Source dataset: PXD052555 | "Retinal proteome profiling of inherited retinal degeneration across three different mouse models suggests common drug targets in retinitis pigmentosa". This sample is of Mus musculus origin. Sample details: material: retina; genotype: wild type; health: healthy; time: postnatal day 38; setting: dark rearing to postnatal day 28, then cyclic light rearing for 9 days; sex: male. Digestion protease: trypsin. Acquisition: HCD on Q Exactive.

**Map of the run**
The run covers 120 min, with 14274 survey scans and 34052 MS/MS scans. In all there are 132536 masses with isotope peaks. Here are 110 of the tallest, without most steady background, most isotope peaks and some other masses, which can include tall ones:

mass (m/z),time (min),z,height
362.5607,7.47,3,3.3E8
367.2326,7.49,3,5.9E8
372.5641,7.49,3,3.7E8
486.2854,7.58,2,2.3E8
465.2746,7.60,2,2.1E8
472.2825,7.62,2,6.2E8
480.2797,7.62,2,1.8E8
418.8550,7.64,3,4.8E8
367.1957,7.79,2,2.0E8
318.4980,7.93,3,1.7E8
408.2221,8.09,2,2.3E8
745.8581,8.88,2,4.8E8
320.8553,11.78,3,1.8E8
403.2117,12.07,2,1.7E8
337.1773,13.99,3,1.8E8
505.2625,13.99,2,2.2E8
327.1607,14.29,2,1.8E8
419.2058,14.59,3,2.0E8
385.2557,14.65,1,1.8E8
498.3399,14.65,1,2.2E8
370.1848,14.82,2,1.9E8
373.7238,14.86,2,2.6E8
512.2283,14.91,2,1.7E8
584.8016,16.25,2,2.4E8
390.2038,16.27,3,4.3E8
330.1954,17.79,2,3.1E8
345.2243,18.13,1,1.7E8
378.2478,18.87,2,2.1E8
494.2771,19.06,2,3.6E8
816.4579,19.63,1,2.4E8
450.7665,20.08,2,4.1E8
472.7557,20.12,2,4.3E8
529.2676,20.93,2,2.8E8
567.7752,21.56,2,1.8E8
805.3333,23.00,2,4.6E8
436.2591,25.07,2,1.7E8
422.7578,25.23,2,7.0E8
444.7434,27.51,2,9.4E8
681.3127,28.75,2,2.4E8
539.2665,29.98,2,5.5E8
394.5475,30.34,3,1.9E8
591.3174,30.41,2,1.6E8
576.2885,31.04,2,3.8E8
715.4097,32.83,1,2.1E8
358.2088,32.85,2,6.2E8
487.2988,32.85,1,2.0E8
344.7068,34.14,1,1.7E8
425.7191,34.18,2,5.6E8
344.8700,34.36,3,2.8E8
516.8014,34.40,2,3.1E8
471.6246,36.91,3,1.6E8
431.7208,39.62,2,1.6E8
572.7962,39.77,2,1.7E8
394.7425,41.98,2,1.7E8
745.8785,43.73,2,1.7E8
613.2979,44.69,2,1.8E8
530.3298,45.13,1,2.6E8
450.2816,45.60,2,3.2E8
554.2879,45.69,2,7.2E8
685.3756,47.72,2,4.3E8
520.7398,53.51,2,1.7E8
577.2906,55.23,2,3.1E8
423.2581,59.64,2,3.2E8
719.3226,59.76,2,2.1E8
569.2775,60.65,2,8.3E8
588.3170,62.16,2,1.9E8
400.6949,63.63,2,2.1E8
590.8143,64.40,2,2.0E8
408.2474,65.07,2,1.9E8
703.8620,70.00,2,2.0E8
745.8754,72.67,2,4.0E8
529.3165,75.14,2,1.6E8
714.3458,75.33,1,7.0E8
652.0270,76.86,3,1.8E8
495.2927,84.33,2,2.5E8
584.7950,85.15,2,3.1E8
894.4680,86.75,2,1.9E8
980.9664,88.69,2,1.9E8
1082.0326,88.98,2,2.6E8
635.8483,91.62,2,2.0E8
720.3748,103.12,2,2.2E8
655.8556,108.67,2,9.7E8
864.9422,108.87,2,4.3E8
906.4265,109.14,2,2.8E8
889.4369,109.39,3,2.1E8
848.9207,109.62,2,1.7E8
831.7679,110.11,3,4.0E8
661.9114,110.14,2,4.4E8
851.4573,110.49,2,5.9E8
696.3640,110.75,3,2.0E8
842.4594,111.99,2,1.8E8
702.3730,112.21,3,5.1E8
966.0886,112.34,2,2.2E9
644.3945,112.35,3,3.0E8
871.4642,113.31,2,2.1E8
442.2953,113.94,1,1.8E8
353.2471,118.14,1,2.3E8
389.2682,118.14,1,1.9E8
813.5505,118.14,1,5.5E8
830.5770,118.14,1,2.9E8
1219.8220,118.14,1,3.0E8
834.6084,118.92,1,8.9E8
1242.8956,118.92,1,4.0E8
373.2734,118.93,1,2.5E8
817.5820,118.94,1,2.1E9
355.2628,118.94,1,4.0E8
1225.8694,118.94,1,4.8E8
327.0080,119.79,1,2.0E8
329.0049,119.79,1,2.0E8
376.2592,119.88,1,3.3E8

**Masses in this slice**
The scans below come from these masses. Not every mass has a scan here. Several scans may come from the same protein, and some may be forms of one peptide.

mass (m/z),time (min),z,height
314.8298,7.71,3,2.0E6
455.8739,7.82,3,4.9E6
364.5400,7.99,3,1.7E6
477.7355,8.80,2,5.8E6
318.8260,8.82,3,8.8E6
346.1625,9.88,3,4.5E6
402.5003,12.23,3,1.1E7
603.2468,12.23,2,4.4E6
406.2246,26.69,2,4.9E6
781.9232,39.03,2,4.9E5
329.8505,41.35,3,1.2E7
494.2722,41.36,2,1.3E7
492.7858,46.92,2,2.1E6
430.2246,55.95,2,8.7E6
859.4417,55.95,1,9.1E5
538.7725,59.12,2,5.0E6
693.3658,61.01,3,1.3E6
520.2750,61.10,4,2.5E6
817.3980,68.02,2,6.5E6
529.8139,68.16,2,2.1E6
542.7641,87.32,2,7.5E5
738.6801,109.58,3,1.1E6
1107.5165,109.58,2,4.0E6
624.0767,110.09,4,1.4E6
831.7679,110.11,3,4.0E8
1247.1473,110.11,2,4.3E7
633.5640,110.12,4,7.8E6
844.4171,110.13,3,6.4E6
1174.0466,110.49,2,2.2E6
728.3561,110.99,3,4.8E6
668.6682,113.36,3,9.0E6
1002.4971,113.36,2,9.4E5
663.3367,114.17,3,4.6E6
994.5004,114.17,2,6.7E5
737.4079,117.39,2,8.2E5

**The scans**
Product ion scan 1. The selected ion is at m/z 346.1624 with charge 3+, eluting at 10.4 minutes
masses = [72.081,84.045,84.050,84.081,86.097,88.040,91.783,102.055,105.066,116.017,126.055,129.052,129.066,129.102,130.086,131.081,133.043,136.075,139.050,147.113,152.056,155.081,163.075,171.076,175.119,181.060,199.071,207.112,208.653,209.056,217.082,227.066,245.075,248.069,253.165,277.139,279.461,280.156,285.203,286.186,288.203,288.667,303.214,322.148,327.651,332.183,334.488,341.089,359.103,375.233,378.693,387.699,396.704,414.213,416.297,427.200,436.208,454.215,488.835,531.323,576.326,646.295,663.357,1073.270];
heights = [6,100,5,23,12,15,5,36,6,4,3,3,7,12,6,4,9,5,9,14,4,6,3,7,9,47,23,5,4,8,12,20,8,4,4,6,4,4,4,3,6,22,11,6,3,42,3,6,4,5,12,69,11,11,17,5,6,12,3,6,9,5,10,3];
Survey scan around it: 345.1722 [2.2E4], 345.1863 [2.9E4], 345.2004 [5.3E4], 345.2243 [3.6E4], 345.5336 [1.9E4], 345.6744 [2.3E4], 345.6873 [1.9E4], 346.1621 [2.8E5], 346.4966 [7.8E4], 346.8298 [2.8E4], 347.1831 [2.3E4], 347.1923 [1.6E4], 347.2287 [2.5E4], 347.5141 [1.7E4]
Best hit: EDESC[Carbamidomethyl]LRK, probability 99%
Fragment matches:
ion	m/z
imm. E-H2O	84.05
imm. K-NH3	84.08
imm. L/I	86.10
imm. D	88.04
a1	102.06
y1-H2O	129.10
y1-NH3	130.09
imm. C(cam)	133.04
y1	147.11
y3^2	208.65
a2	217.08
b2-H2O	227.07
b2	245.08
SC[Carbamidomethyl] internal	248.07
y4-NH3^2	280.16
y2-H2O	285.20
y2-NH3	286.19
y4^2	288.67
y2	303.21
y5^2	332.18
y6-H2O^2	387.70
y6^2	396.70
y3	416.30
y7^2	454.22
y4	576.33
y5	663.36

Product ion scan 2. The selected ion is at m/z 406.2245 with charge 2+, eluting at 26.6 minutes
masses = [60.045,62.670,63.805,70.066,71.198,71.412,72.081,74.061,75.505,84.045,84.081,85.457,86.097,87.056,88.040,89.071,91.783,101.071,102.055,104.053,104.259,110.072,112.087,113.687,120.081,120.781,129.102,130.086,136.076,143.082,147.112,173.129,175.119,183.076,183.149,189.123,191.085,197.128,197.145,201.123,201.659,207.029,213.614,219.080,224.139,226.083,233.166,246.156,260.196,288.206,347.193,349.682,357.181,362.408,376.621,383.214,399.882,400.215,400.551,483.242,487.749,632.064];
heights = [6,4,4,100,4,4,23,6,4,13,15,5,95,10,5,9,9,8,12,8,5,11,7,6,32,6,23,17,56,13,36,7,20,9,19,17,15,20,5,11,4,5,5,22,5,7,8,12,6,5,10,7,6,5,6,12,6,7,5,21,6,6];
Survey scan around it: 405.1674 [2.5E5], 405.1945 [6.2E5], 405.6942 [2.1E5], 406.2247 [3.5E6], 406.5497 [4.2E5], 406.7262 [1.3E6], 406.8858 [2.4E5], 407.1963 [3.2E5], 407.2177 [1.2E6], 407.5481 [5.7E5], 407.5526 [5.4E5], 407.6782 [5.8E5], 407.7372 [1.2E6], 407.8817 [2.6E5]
Best hit: no confident match

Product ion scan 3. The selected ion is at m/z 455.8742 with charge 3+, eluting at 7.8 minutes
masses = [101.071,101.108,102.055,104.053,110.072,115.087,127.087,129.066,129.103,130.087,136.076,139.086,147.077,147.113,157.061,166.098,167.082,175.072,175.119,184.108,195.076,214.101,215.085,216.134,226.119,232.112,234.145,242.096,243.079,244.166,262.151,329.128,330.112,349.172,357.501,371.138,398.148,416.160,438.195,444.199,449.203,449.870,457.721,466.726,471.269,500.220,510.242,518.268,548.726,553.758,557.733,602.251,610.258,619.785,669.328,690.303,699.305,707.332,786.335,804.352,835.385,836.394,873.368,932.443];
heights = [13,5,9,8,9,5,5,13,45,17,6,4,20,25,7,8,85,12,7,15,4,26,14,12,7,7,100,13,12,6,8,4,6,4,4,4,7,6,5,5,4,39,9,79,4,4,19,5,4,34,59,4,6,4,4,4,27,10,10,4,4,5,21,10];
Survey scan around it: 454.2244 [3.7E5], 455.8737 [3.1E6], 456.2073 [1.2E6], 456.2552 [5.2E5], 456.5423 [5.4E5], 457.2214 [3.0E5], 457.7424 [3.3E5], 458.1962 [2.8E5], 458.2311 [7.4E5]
Best hit: QMSSPQSRDDSK, probability 99%
Fragment matches:
ion	m/z
a1	101.07
imm. K	101.11
imm. M	104.05
y1-H2O	129.10
y1-NH3	130.09
SS-CO internal	147.08
y1	147.11
SS-H2O internal	157.06
SS internal	175.07
y2-H2O	216.13
PQ internal	226.12
a2	232.11
y2	234.15
b2-H2O	242.10
b2-NH3	243.08
b3-H2O	329.13
b3-NH3	330.11
y3	349.17
b4-H2O	416.16
parent-H2O^3	449.87
y8-H2O^2	457.72
y8^2	466.73
b9-H2O^2	500.22
y9^2	510.24
y10^2	553.76
b10-H2O^2	557.73
b11^2	610.26
y6-NH3	690.30
PQSRDD internal	699.31
y6	707.33
y7	835.39
y8	932.44

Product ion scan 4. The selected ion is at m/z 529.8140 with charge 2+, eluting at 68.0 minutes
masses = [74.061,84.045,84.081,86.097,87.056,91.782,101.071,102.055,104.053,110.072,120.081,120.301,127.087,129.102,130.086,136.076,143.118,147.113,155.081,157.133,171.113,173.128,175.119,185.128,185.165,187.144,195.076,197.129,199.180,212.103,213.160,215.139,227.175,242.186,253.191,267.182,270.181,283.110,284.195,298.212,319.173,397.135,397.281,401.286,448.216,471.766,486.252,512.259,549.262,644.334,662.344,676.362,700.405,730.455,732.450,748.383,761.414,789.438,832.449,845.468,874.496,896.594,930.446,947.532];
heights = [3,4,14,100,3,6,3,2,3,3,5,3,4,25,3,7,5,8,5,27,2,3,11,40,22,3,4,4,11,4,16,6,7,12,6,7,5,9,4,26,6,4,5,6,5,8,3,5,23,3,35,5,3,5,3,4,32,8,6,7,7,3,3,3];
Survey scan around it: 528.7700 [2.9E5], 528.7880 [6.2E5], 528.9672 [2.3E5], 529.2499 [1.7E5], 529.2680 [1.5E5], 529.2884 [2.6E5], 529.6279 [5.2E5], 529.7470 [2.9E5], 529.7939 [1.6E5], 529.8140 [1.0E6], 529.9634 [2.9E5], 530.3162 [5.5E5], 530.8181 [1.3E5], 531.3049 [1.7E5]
Best hit: ALIVLTESGR, probability 99%
Fragment matches:
ion	m/z
imm. T	74.06
imm. E-H2O	84.05
imm. L/I	86.10
imm. E	102.06
a2	157.13
y1	175.12
b2	185.13
IV-CO internal	185.17
LT-CO internal	187.14
LT-H2O internal	197.13
LI-CO internal	199.18
IV internal	213.16
LT internal	215.14
LI internal	227.18
b3	298.21
y3	319.17
b4	397.28
y4	448.22
y5	549.26
y6-H2O	644.33
y6	662.34
y7	761.41
y8	874.50

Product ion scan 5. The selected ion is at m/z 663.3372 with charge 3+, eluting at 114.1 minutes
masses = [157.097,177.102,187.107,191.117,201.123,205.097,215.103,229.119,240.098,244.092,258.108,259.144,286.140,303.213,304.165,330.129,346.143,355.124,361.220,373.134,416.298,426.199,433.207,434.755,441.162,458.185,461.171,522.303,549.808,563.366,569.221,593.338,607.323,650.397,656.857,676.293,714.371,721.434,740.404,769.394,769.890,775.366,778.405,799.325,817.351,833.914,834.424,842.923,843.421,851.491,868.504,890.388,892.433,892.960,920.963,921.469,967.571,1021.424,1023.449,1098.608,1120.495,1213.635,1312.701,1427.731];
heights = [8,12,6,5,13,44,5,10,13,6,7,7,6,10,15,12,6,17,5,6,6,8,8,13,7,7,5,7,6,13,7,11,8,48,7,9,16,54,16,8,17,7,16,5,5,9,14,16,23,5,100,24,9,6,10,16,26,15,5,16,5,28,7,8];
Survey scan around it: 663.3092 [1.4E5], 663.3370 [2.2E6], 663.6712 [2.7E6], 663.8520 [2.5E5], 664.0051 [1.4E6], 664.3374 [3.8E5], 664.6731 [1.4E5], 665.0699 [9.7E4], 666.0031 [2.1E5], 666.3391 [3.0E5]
Best hit: FGVEQDVDMVFASFIRK, probability 99%
Fragment matches:
ion	m/z
GV internal	157.10
a2	177.10
DV-CO internal	187.11
VE-CO internal	201.12
b2	205.10
DV internal	215.10
VE internal	229.12
EQ-H2O internal	240.10
QD internal	244.09
EQ internal	258.11
GVE internal	286.14
y2	303.21
b3	304.17
DVD internal	330.13
VDM internal	346.14
EQD-H2O internal	355.12
y6^2	361.22
EQD internal	373.13
y3	416.30
b4	433.21
y7^2	434.76
QDVD internal	458.19
DVDM internal	461.17
y9^2	549.81
y4	563.37
y10^2	607.32
y5	650.40
y11^2	656.86
b6	676.29
y12^2	714.37
y6	721.43
y13-H2O^2	769.39
y13-NH3^2	769.89
b7	775.37
y13^2	778.41
y14-H2O^2	833.91
y14^2	842.92
y14^2+i	843.42
y7	868.50
b8	890.39
y16^2	920.96
y16^2+i	921.47
y8	967.57
b9	1021.42
y9	1098.61
b10	1120.50
y10	1213.64
y11	1312.70
y12	1427.73

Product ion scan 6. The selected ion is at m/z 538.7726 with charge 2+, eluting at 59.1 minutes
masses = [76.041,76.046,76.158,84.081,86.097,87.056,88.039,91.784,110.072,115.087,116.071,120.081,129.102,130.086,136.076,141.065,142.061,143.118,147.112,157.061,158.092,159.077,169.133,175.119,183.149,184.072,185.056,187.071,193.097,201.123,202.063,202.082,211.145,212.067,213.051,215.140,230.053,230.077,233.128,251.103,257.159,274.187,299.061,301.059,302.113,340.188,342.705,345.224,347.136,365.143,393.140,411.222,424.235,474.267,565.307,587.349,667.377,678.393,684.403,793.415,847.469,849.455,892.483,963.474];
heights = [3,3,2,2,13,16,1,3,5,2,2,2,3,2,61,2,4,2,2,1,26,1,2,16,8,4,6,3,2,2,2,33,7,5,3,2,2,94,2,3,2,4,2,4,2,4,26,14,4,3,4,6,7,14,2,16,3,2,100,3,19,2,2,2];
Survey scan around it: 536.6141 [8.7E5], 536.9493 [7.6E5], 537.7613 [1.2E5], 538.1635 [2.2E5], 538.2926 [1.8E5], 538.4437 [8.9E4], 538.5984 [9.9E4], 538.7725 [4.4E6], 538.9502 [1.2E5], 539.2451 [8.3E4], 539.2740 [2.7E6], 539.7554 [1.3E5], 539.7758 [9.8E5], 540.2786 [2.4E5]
Best hit: [Carbamidomethyl]-GDYPLEAVR, probability 65%; alternatively GD[Carbamidomethyl]YPLEAVR, probability 5%
Fragment matches (top candidate):
ion	m/z
imm. L/I	86.10
a1	87.06
imm. D	88.04
imm. Y	136.08
y1-NH3	158.09
y1	175.12
PL-CO internal	183.15
a2	202.08
PL internal	211.15
b2-H2O	212.07
b2	230.08
y2-NH3	257.16
y2	274.19
PLE internal	340.19
y6^2	342.71
y3	345.22
a3	365.14
b3	393.14
PLEA internal	411.22
y7^2	424.24
y4	474.27
y5	587.35
y6-NH3	667.38
y6	684.40
y7	847.47

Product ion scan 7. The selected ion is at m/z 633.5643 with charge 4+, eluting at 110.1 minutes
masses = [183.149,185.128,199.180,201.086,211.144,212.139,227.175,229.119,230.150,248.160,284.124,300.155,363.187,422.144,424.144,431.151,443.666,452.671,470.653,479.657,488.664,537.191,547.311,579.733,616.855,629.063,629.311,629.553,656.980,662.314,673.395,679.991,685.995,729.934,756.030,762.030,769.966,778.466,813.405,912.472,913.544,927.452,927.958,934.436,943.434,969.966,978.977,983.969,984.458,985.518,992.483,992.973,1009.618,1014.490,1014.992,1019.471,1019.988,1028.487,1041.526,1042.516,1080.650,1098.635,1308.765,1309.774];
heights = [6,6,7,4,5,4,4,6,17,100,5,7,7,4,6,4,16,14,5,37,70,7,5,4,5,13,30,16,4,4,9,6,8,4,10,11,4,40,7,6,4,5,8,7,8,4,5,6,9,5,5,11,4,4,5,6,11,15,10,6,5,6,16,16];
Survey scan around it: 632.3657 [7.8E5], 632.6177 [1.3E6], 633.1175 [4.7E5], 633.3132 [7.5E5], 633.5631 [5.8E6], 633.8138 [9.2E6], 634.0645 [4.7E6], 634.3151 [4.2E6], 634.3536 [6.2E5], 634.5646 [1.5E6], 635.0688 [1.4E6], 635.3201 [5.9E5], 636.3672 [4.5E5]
Best hit: EATESFASDPILYRPVAVALDTK with a calcium ion in place of two protons (+37.947 Da) (unlocalised), probability 90%
Fragment matches:
ion	m/z
PI-CO internal	183.15
AL internal	185.13
IL-CO internal	199.18
b2	201.09
PI internal	211.14
IL internal	227.18
LD internal	229.12
y2-H2O	230.15
y2	248.16
b3-H2O	284.12
ALD internal	300.16
y3	363.19
y5	547.31
y11^2	616.86
parent-H2O^4	629.06
parent-NH3^4	629.31
y12^2	673.40
y13^2	729.93
y14-NH3^2	769.97
y14^2	778.47
y9	913.54
b17-H2O^2	934.44
b17^2	943.43
b18-H2O^2	983.97
b18-NH3^2	984.46
b18^2	992.97
b19-H2O^2	1019.47
b19-NH3^2	1019.99
b19^2	1028.49
y19-NH3^2	1042.52

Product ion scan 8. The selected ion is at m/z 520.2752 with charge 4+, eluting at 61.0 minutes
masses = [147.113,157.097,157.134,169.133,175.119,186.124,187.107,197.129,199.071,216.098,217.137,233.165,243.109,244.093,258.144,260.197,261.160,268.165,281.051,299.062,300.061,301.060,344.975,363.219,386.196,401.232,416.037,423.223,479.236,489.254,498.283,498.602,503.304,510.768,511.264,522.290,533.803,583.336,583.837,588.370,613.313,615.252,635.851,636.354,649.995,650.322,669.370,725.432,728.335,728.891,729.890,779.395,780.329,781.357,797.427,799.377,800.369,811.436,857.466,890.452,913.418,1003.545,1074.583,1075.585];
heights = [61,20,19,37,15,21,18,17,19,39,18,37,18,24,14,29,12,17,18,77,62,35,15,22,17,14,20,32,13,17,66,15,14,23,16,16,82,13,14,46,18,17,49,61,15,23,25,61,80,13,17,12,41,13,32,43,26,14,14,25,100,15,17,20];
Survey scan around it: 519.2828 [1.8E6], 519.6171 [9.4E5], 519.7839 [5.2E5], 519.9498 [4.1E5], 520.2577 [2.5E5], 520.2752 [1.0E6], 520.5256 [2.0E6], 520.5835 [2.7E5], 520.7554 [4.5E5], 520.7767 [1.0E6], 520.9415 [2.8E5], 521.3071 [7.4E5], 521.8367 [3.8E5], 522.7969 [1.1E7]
Best hit: IMRPDDANVAGNVHGGTILK, probability 99%
Fragment matches:
ion	m/z
y1	147.11
GGT internal	216.10
a2	217.14
AGN internal	243.11
y2	260.20
y7^2	363.22
b3	401.23
b4	498.28
y11^2	533.80
y12^2	583.34
y12^2+i	583.84
y6	588.37
b5	613.31
y7	725.43
b6	728.34
b7	799.38
b8	913.42

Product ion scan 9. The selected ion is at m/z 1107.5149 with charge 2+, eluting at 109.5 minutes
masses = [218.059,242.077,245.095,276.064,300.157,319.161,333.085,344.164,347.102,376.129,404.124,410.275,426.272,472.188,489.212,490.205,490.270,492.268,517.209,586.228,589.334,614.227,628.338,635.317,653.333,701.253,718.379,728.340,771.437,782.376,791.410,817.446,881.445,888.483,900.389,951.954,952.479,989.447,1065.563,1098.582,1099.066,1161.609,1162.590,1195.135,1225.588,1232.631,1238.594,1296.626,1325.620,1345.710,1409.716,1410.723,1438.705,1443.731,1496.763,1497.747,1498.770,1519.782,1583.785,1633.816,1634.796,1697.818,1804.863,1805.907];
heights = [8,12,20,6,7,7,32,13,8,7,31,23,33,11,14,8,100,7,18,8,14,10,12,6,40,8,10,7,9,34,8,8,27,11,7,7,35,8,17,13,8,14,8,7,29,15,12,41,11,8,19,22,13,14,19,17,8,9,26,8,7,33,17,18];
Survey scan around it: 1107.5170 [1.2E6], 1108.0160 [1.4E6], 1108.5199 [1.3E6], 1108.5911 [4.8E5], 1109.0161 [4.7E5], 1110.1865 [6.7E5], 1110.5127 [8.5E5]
Best hit: GC[Carbamidomethyl]DALNSSLAC[Carbamidomethyl]LAVEYPM[Oxidation]VK, probability 99%
Fragment matches:
ion	m/z
b2	218.06
PM[Oxidation] internal	245.10
C[Carbamidomethyl]D internal	276.06
DAL internal	300.16
b3	333.09
PM[Oxidation]V internal	344.16
C[Carbamidomethyl]DA internal	347.10
a4	376.13
b4	404.12
y4-CH4SO	426.27
a5	489.21
y4	490.27
b5	517.21
y5-CH4SO	589.33
b6-NH3	614.23
y5	653.33
b7-NH3	701.25
y6-CH4SO	718.38
y6	782.38
y7-CH4SO	817.45
y7	881.45
y8-CH4SO	888.48
b9-H2O	900.39
y8	952.48
b10	989.45
y9	1065.56
y10	1225.59
y11-CH4SO	1232.63
y11	1296.63
y12-CH4SO	1345.71
y12	1409.72
y12+i	1410.72
y13	1496.76
y14-CH4SO	1519.78
y14	1583.79
y15-CH4SO	1633.82
y15	1697.82

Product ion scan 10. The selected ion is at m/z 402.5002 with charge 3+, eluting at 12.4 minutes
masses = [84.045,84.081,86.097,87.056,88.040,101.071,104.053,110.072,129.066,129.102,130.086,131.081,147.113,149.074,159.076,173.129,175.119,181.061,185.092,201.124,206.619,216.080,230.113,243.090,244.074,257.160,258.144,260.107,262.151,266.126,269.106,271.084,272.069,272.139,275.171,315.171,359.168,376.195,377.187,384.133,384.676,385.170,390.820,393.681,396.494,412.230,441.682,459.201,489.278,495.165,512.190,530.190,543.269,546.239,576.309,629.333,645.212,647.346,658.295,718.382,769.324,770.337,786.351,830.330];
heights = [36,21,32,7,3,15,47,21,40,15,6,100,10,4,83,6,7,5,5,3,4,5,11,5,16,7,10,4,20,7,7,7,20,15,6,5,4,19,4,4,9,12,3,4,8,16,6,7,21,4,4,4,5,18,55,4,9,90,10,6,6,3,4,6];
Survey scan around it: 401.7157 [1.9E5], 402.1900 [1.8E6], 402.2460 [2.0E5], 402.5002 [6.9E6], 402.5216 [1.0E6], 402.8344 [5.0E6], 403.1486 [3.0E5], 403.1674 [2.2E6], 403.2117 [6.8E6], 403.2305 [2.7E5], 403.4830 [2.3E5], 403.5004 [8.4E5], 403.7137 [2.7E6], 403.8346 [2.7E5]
Best hit: QC[Carbamidomethyl]MQDMHQK, probability 99%
Fragment matches:
ion	m/z
imm. Q-NH3	84.05
imm. K-NH3	84.08
imm. D	88.04
a1	101.07
imm. M	104.05
imm. H	110.07
y1-H2O	129.10
y1-NH3	130.09
y1	147.11
y3^2	206.62
y2-H2O	257.16
y2-NH3	258.14
b2-H2O	271.08
b2-NH3	272.07
y4^2	272.14
y2	275.17
DMH internal	384.13
y6-H2O^2	384.68
y6-NH3^2	385.17
y6^2	393.68
parent-H2O^3	396.49
y3	412.23
y7^2	459.20
QDMH internal	512.19
b8^2	530.19
y4	543.27
b5-H2O	645.21
y5	658.30
y6-NH3	769.32
y6	786.35
Probable second peptide in the scan: SAASLNSR (2+, m/z 403.21): b2 159.08, y1 175.12, b3 230.11, y2 262.15, y3 376.20, y4 489.28, y5 576.31, y6 647.35, y7 718.38

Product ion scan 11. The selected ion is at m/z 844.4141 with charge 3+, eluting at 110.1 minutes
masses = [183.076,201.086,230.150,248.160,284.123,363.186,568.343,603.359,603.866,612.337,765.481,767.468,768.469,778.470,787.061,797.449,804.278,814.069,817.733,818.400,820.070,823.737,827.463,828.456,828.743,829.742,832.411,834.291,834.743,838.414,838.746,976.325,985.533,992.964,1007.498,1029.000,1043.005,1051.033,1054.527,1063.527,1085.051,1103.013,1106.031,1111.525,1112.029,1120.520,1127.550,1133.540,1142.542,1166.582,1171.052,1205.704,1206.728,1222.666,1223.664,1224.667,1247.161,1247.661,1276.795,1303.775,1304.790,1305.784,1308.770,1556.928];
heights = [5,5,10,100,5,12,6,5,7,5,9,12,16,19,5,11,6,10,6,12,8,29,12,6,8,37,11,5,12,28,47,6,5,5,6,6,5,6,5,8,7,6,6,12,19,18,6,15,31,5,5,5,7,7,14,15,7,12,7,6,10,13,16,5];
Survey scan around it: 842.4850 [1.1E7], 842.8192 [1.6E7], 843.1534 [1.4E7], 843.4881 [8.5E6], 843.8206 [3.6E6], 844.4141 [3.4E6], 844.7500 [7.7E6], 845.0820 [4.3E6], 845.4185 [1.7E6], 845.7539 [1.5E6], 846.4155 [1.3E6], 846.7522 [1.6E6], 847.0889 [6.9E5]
Best hit: EATESFASDPILYRPVAVALDTK with a calcium ion in place of two protons (+37.947 Da); the site is not settled, probability 40%
Fragment matches:
ion	m/z
b2-H2O	183.08
b2	201.09
y2-H2O	230.15
y2	248.16
b3-H2O	284.12
y3	363.19
y14^2	778.47
parent-H2O^3	838.41
parent-NH3^3	838.75
b9	976.33
b18^2	992.96
y19^2	1051.03
b21-H2O^2	1133.54
b21^2	1142.54

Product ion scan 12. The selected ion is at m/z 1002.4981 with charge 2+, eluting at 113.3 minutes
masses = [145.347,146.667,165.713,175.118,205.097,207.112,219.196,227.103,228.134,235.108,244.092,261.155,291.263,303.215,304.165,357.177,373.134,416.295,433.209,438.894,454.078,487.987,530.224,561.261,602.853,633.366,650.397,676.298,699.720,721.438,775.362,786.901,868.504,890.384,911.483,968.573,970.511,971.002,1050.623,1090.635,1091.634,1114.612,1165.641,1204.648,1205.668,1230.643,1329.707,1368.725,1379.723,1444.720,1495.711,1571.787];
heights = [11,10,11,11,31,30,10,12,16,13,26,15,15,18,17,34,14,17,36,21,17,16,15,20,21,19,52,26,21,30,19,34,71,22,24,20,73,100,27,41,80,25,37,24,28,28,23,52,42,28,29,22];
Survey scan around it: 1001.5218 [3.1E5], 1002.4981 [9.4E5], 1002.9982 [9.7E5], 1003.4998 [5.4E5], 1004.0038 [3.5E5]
Against scan 5, this peptide measures about 15.99 Da heavier. Recurring here: that scan's b6, b7, b8, y2, y3, y5, y6 and y7. Shifted by that mass: scan 5's y9 to 1114.61.
Best hit: FGVEQDVDM[Oxidation]VFASFIRK, probability 99%
Fragment matches:
ion	m/z
b2	205.10
y2	303.22
b3	304.17
VEQ internal	357.18
EQD internal	373.13
y3	416.30
b4	433.21
b5	561.26
y5-NH3	633.37
y5	650.40
b6	676.30
y6	721.44
b7	775.36
y7	868.50
b8	890.38
y9	1114.61
y10-CH4SO	1165.64
y12-CH4SO	1379.72
y13	1571.79

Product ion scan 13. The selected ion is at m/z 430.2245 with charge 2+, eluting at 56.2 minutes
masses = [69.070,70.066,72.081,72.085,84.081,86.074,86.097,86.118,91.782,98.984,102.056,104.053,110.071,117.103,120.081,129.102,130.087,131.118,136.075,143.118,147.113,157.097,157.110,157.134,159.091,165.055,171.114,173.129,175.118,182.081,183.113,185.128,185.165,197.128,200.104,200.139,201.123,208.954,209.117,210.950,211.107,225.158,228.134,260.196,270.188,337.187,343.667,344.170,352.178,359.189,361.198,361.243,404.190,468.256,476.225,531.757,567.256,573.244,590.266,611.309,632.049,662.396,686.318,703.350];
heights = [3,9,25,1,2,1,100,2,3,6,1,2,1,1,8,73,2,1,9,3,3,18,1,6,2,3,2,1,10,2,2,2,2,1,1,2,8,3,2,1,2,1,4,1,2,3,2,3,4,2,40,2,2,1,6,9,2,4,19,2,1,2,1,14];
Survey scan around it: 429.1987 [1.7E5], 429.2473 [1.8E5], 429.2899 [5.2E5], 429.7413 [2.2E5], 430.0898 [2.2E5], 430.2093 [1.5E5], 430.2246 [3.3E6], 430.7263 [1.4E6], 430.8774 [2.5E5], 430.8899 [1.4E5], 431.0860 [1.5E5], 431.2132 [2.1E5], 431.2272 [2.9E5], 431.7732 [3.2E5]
Best hit: GVINDWR, probability 99%
Fragment matches:
ion	m/z
imm. V	72.08
imm. L/I	86.10
a2	129.10
b2	157.10
y1-H2O	157.11
imm. W	159.09
y1	175.12
IN-CO internal	200.14
IN internal	228.13
y5-NH3^2	343.67
y2-NH3	344.17
y5^2	352.18
y2	361.20
y3	476.23
y4-NH3	573.24
y4	590.27
y5-NH3	686.32
y5	703.35

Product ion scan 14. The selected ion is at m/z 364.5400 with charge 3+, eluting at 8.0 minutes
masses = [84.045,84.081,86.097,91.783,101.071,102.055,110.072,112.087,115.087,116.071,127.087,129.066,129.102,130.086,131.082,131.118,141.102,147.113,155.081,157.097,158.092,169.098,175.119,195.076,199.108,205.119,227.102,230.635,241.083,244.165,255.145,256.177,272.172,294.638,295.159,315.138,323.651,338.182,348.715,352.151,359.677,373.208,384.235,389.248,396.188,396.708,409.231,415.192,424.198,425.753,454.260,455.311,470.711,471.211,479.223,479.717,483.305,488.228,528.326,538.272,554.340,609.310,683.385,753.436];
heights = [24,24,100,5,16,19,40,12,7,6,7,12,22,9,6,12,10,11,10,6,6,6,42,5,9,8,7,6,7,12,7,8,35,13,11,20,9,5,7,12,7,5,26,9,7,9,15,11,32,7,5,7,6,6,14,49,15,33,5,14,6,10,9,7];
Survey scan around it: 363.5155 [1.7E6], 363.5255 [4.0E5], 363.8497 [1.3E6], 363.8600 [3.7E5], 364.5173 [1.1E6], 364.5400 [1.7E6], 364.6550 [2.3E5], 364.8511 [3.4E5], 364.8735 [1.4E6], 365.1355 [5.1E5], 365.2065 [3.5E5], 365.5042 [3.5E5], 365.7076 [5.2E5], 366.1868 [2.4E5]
Best hit: RVQVAEHPR, probability 99%
Fragment matches:
ion	m/z
imm. E-H2O	84.05
imm. Q	101.07
imm. E	102.06
imm. H	110.07
imm. R-NH3	112.09
y1-NH3	158.09
y1	175.12
y3^2	205.12
y2-NH3	255.15
b2	256.18
y2	272.17
b3	384.24
y3	409.23
a4	455.31
b4	483.31
y4	538.27
b5	554.34
y5	609.31
b6	683.39

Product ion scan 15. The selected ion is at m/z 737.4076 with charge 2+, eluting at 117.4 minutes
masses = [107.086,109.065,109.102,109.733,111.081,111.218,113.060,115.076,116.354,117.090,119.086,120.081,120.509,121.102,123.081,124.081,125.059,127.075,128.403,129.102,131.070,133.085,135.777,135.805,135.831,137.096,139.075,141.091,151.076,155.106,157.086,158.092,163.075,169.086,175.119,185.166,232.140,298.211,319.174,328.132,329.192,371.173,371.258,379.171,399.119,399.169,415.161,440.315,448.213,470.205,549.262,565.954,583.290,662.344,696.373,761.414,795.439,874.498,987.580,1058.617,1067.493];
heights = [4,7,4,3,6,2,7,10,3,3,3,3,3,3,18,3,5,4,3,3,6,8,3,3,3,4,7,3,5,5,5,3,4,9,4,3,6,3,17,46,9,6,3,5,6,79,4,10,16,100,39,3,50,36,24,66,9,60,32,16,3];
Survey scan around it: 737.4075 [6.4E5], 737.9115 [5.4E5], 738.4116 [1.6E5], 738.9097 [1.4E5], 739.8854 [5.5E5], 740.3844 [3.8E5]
Relative to scan 4, this peptide measures about 415.19 Da heavier. Recurring here: scan 4's y1, y3, y4, y5, y6, y7 and y8.
Best hit: C[Carbamidomethyl]LAAALIVLTESGR, probability 99%
Fragment matches:
ion	m/z
y1-NH3	158.09
y1	175.12
y2	232.14
ALI internal	298.21
y3	319.17
y4	448.21
y5	549.26
y6	662.34
y7	761.41
y8	874.50
y9	987.58
y10	1058.62

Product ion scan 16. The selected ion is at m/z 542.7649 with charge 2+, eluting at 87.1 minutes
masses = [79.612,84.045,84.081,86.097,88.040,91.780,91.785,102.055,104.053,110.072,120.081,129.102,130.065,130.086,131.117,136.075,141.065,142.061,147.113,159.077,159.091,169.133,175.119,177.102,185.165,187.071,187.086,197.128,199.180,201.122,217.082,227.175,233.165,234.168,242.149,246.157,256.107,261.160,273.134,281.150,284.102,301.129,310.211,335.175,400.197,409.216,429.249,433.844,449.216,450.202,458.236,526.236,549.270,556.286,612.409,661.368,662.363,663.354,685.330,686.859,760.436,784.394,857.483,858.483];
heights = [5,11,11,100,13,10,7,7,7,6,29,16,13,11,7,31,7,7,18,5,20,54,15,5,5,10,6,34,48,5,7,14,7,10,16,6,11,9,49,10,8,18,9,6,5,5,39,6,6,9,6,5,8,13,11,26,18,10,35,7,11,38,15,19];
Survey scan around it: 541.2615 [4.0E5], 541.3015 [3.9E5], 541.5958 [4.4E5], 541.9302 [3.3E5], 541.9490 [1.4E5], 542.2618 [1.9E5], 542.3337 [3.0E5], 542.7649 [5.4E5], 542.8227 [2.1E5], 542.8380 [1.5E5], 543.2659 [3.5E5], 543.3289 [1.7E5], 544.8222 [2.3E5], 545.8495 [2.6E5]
Best hit: NWVEFYAR, probability 99%
Fragment matches:
ion	m/z
imm. E-H2O	84.05
imm. E	102.06
imm. F	120.08
imm. Y	136.08
imm. W	159.09
y1	175.12
y2	246.16
a2	273.13
b2-NH3	284.10
b2	301.13
b3	400.20
y3	409.22
y4	556.29
y5	685.33
y6	784.39

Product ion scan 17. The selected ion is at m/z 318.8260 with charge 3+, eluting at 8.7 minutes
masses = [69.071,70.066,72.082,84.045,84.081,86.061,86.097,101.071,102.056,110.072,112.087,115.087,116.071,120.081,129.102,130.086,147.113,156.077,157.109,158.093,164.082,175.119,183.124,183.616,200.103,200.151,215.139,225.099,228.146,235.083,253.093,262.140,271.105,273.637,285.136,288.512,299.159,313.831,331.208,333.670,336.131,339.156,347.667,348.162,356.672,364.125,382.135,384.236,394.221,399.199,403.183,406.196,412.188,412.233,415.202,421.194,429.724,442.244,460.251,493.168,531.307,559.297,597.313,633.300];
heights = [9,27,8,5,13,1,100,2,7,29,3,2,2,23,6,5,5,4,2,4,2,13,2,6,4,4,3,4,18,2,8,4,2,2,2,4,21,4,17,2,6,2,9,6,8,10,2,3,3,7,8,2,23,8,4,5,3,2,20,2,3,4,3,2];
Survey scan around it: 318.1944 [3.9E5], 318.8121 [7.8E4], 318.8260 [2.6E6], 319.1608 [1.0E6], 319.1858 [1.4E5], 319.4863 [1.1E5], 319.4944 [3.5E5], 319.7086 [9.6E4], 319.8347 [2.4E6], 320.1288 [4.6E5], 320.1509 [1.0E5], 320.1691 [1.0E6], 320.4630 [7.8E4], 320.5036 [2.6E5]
Best hit: IEN[Deamidated]HEGVR, probability 99%
Fragment matches:
ion	m/z
imm. V	72.08
imm. E-H2O	84.05
imm. L/I	86.10
imm. E	102.06
imm. H	110.07
imm. R-NH3	112.09
y1-H2O	157.11
y1-NH3	158.09
y1	175.12
a2	215.14
N[Deamidated]H-CO internal	225.10
N[Deamidated]H internal	253.09
y5^2	299.16
y3	331.21
y6-H2O^2	347.67
y6-NH3^2	348.16
y6^2	356.67
EN[Deamidated]H-H2O internal	364.13
EN[Deamidated]H internal	382.14
y7-H2O^2	412.19
y7^2	421.19
y4-H2O	442.24
y4	460.25
y5	597.31

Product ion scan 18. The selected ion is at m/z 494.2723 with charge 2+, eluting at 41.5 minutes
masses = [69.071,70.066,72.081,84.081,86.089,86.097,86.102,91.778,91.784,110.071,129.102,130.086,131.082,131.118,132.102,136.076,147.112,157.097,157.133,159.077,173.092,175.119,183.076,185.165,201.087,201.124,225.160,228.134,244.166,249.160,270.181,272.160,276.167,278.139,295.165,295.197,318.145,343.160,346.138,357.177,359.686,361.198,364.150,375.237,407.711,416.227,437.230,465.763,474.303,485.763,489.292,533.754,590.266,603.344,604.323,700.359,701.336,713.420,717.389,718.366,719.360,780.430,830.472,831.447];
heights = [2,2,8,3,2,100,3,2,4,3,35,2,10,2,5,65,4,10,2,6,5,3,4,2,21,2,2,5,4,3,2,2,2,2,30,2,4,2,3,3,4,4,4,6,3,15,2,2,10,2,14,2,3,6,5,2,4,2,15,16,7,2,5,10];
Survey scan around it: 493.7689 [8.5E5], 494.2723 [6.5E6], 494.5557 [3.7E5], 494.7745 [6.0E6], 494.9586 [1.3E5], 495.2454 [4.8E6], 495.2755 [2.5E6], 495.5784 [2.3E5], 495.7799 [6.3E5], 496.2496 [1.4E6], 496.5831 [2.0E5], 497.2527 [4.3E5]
Against scan 13, the neutral mass is about 128.10 Da heavier. The peaks in common include that scan's b2. Moved by the same mass, divided by the ion's charge: that scan's y2 to 489.29 (y3 here), y3 to 604.32 (y4 here), y4 to 718.37 (y5 here), y5 to 831.45 (y6 here), y5^2 to 416.23 (y6^2 here).
Best hit: GVINDWRK, probability 99%
Fragment matches:
ion	m/z
imm. V	72.08
imm. K-NH3	84.08
imm. L/I	86.10
a2	129.10
y1-NH3	130.09
y1	147.11
b2	157.10
IN internal	228.13
b3	270.18
IND internal	343.16
y5^2	359.69
y6-NH3^2	407.71
y6^2	416.23
y7^2	465.76
parent-NH3^2	485.76
y3	489.29
y4	604.32
y5-H2O	700.36
y5-NH3	701.34
y5	718.37
y6	831.45

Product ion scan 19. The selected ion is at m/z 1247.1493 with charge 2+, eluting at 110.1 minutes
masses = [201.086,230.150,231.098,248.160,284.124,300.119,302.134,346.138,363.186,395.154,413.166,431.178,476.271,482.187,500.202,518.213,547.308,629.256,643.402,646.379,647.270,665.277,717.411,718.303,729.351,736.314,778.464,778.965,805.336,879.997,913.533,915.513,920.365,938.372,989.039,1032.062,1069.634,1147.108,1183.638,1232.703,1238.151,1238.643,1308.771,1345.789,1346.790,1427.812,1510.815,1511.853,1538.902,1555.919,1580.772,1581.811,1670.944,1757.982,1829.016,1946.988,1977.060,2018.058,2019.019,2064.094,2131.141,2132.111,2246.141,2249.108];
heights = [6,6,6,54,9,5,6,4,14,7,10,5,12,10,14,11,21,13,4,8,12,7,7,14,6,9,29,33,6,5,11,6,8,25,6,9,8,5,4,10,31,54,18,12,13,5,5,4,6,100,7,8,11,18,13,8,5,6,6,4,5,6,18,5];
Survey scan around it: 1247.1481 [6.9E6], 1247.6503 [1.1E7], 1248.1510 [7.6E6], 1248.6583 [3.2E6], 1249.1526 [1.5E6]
Against scan 7, this peptide measures about 37.94 Da lighter. Shared peaks include scan 7's b2, y2, y3, y5, y9 and y14^2.
Best hit: EATESFASDPILYRPVAVALDTK, probability 99%
Fragment matches:
ion	m/z
b2	201.09
y2-H2O	230.15
TE internal	231.10
y2	248.16
b3-H2O	284.12
SDP internal	300.12
b3	302.13
y3	363.19
b4-H2O	413.17
b4	431.18
y4	476.27
b5-H2O	500.20
b5	518.21
y5	547.31
y6	646.38
b6-H2O	647.27
b6	665.28
y7	717.41
b7-H2O	718.30
b7	736.31
y14^2	778.46
y14^2+i	778.97
b8-H2O	805.34
y9	913.53
b9-H2O	920.37
b9	938.37
y19^2	1032.06
y10	1069.63
y21^2	1147.11
y11	1232.70
parent-H2O^2	1238.15
parent-NH3^2	1238.64
y12	1345.79
y12+i	1346.79
y14-NH3	1538.90
y14	1555.92
b14	1580.77
y15	1670.94
y16	1757.98
y17	1829.02
b18	1946.99
b21	2246.14

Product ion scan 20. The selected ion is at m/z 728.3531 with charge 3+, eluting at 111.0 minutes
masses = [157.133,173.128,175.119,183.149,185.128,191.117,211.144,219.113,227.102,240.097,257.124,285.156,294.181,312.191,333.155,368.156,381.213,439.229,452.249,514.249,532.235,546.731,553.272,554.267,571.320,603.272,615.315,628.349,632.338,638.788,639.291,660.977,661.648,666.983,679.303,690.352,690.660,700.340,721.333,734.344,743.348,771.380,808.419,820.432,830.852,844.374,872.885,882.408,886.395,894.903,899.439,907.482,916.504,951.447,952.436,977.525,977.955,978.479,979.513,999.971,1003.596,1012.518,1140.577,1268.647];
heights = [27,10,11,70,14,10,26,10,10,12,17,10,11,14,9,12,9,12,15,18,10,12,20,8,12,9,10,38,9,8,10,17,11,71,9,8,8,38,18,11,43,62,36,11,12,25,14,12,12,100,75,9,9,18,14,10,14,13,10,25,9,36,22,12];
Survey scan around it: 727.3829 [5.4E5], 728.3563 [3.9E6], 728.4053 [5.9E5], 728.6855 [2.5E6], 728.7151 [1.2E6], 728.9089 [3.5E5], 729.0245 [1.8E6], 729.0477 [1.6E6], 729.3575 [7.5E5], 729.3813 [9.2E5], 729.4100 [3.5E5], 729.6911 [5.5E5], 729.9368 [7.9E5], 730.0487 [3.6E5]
Best hit: LAPITSDPTEAAAVGAVEASFK + a calcium ion in place of two protons (+37.947 Da) (site open), probability 40%
Fragment matches:
ion	m/z
a2	157.13
b2	185.13
y2	294.18
PIT internal	312.19
y3	381.21
y4	452.25
PITSD internal	514.25
y20^3	666.98
y21^3	690.66
y15-H2O^2	734.34
y15^2	743.35
y8	808.42
y17^2	844.37
y18-NH3^2	886.40
y18^2	894.90
y9	907.48
y19^2	951.45
y20^2	999.97

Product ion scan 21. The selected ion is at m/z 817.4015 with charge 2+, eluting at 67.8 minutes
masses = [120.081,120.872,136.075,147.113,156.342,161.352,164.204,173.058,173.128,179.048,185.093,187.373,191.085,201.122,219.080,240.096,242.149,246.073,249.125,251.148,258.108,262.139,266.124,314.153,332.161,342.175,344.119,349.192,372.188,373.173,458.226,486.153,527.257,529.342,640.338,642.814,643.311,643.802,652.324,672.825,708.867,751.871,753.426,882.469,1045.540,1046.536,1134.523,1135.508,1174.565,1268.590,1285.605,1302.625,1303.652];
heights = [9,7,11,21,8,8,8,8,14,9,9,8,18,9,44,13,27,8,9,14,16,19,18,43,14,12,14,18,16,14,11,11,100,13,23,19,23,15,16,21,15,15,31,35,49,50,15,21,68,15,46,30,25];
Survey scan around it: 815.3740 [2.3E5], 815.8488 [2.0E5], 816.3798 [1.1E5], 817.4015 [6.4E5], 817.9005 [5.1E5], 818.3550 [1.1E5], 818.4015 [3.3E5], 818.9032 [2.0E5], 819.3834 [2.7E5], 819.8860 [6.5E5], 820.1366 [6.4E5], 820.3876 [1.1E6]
Best hit: MSIQEYELIHQDK, probability 99%
Fragment matches:
ion	m/z
imm. Y	136.08
y1	147.11
SI-CO internal	173.13
a2	191.09
SI internal	201.12
b2	219.08
QE-H2O internal	240.10
IQ internal	242.15
IH internal	251.15
QE internal	258.11
y2	262.14
HQ internal	266.12
b3-H2O	314.15
b3	332.16
y3-H2O	372.19
y3-NH3	373.17
SIQE internal	458.23
y4	527.26
y5	640.34
y10-H2O^2	642.81
y10-NH3^2	643.31
y12^2	751.87
y6	753.43
y7	882.47
y8	1045.54
y8+i	1046.54
y9	1174.57
y10-NH3	1285.61
y10	1302.63

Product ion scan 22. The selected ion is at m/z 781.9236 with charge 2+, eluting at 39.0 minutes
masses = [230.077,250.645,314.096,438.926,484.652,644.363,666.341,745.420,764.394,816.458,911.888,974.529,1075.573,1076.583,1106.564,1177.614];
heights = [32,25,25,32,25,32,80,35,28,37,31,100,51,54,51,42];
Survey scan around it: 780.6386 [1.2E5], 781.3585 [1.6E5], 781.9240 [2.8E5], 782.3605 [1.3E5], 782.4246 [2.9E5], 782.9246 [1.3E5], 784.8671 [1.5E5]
Best hit: IATTTTGTATVATTPR, probability 90%
Fragment matches:
ion	m/z
y6	644.36
y7	745.42
y8	816.46
y10	974.53
y11	1075.57
y11+i	1076.58

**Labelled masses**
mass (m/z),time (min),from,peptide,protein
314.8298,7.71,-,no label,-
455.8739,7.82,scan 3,QMSSPQSRDDSK,Pdc
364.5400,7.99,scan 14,RVQVAEHPR,Galk2
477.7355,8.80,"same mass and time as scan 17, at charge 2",IEN[Deamidated]HEGVR,Pkm
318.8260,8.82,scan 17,IEN[Deamidated]HEGVR,Pkm
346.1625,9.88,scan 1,EDESC[Carbamidomethyl]LRK,Pdc
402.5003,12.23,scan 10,QC[Carbamidomethyl]MQDMHQK,Pdc
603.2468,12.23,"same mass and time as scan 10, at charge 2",QC[Carbamidomethyl]MQDMHQK,Pdc
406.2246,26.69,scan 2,no label,-
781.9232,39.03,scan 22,IATTTTGTATVATTPR,Numa1
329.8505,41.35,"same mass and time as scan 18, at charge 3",GVINDWRK,Pdc
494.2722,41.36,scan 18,GVINDWRK,Pdc
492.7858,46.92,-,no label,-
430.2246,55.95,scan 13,GVINDWR,Pdc (or a close relative)
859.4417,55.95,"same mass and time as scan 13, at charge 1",GVINDWR,Pdc (or a close relative)
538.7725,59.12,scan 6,[Carbamidomethyl]-GDYPLEAVR (uncertain),"Pkm, if the peptide is right"
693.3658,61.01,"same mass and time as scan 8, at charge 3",IMRPDDANVAGNVHGGTILK,Acot7
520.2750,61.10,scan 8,IMRPDDANVAGNVHGGTILK,Acot7
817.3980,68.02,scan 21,MSIQEYELIHQDK,Pdc
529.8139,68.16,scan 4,ALIVLTESGR,a variant or close relative of Pkm
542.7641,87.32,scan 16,NWVEFYAR,Fn3krp
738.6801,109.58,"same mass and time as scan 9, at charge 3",GC[Carbamidomethyl]DALNSSLAC[Carbamidomethyl]LAVEYPM[Oxidation]VK,Pdc
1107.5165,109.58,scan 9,GC[Carbamidomethyl]DALNSSLAC[Carbamidomethyl]LAVEYPM[Oxidation]VK,Pdc
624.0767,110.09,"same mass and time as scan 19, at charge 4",EATESFASDPILYRPVAVALDTK,Pkm
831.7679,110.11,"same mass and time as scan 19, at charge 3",EATESFASDPILYRPVAVALDTK,Pkm
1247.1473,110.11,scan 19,EATESFASDPILYRPVAVALDTK,Pkm
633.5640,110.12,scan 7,EATESFASDPILYRPVAVALDTK with a calcium ion in place of two protons (+37.947 Da); the site is not settled,Pkm
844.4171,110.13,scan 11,"EATESFASDPILYRPVAVALDTK plus a calcium ion in place of two protons (+37.947 Da), site not determined (only a guess)","Pkm, if the peptide is right"
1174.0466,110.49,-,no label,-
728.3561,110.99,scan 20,LAPITSDPTEAAAVGAVEASFK + a calcium ion in place of two protons (+37.947 Da) (site open) (only a guess),"Pkm, if the peptide is right"
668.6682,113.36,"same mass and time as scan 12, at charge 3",FGVEQDVDM[Oxidation]VFASFIRK,Pkm
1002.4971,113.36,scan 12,FGVEQDVDM[Oxidation]VFASFIRK,Pkm
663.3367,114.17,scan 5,FGVEQDVDMVFASFIRK,Pkm
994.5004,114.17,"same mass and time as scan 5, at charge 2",FGVEQDVDMVFASFIRK,Pkm
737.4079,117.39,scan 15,C[Carbamidomethyl]LAAALIVLTESGR,a variant or close relative of Pkm

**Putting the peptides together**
- Scans 1, 3, 9, 10, 13, 18 and 21: 7 peptides of Phosducin (Pdc, Q9QW08). These scans cover residues 24-31, 52-63, 70-90, 94-102 and 145-164 of its 244 residues. 1 of the peptides could also come from a close relative.
- Scans 4, 5, 7, 12, 15, 17 and 19: 5 peptides of Pyruvate kinase PKM (Pkm, P52480) or of its close relatives. Scans 6, 11 and 20 may belong here too.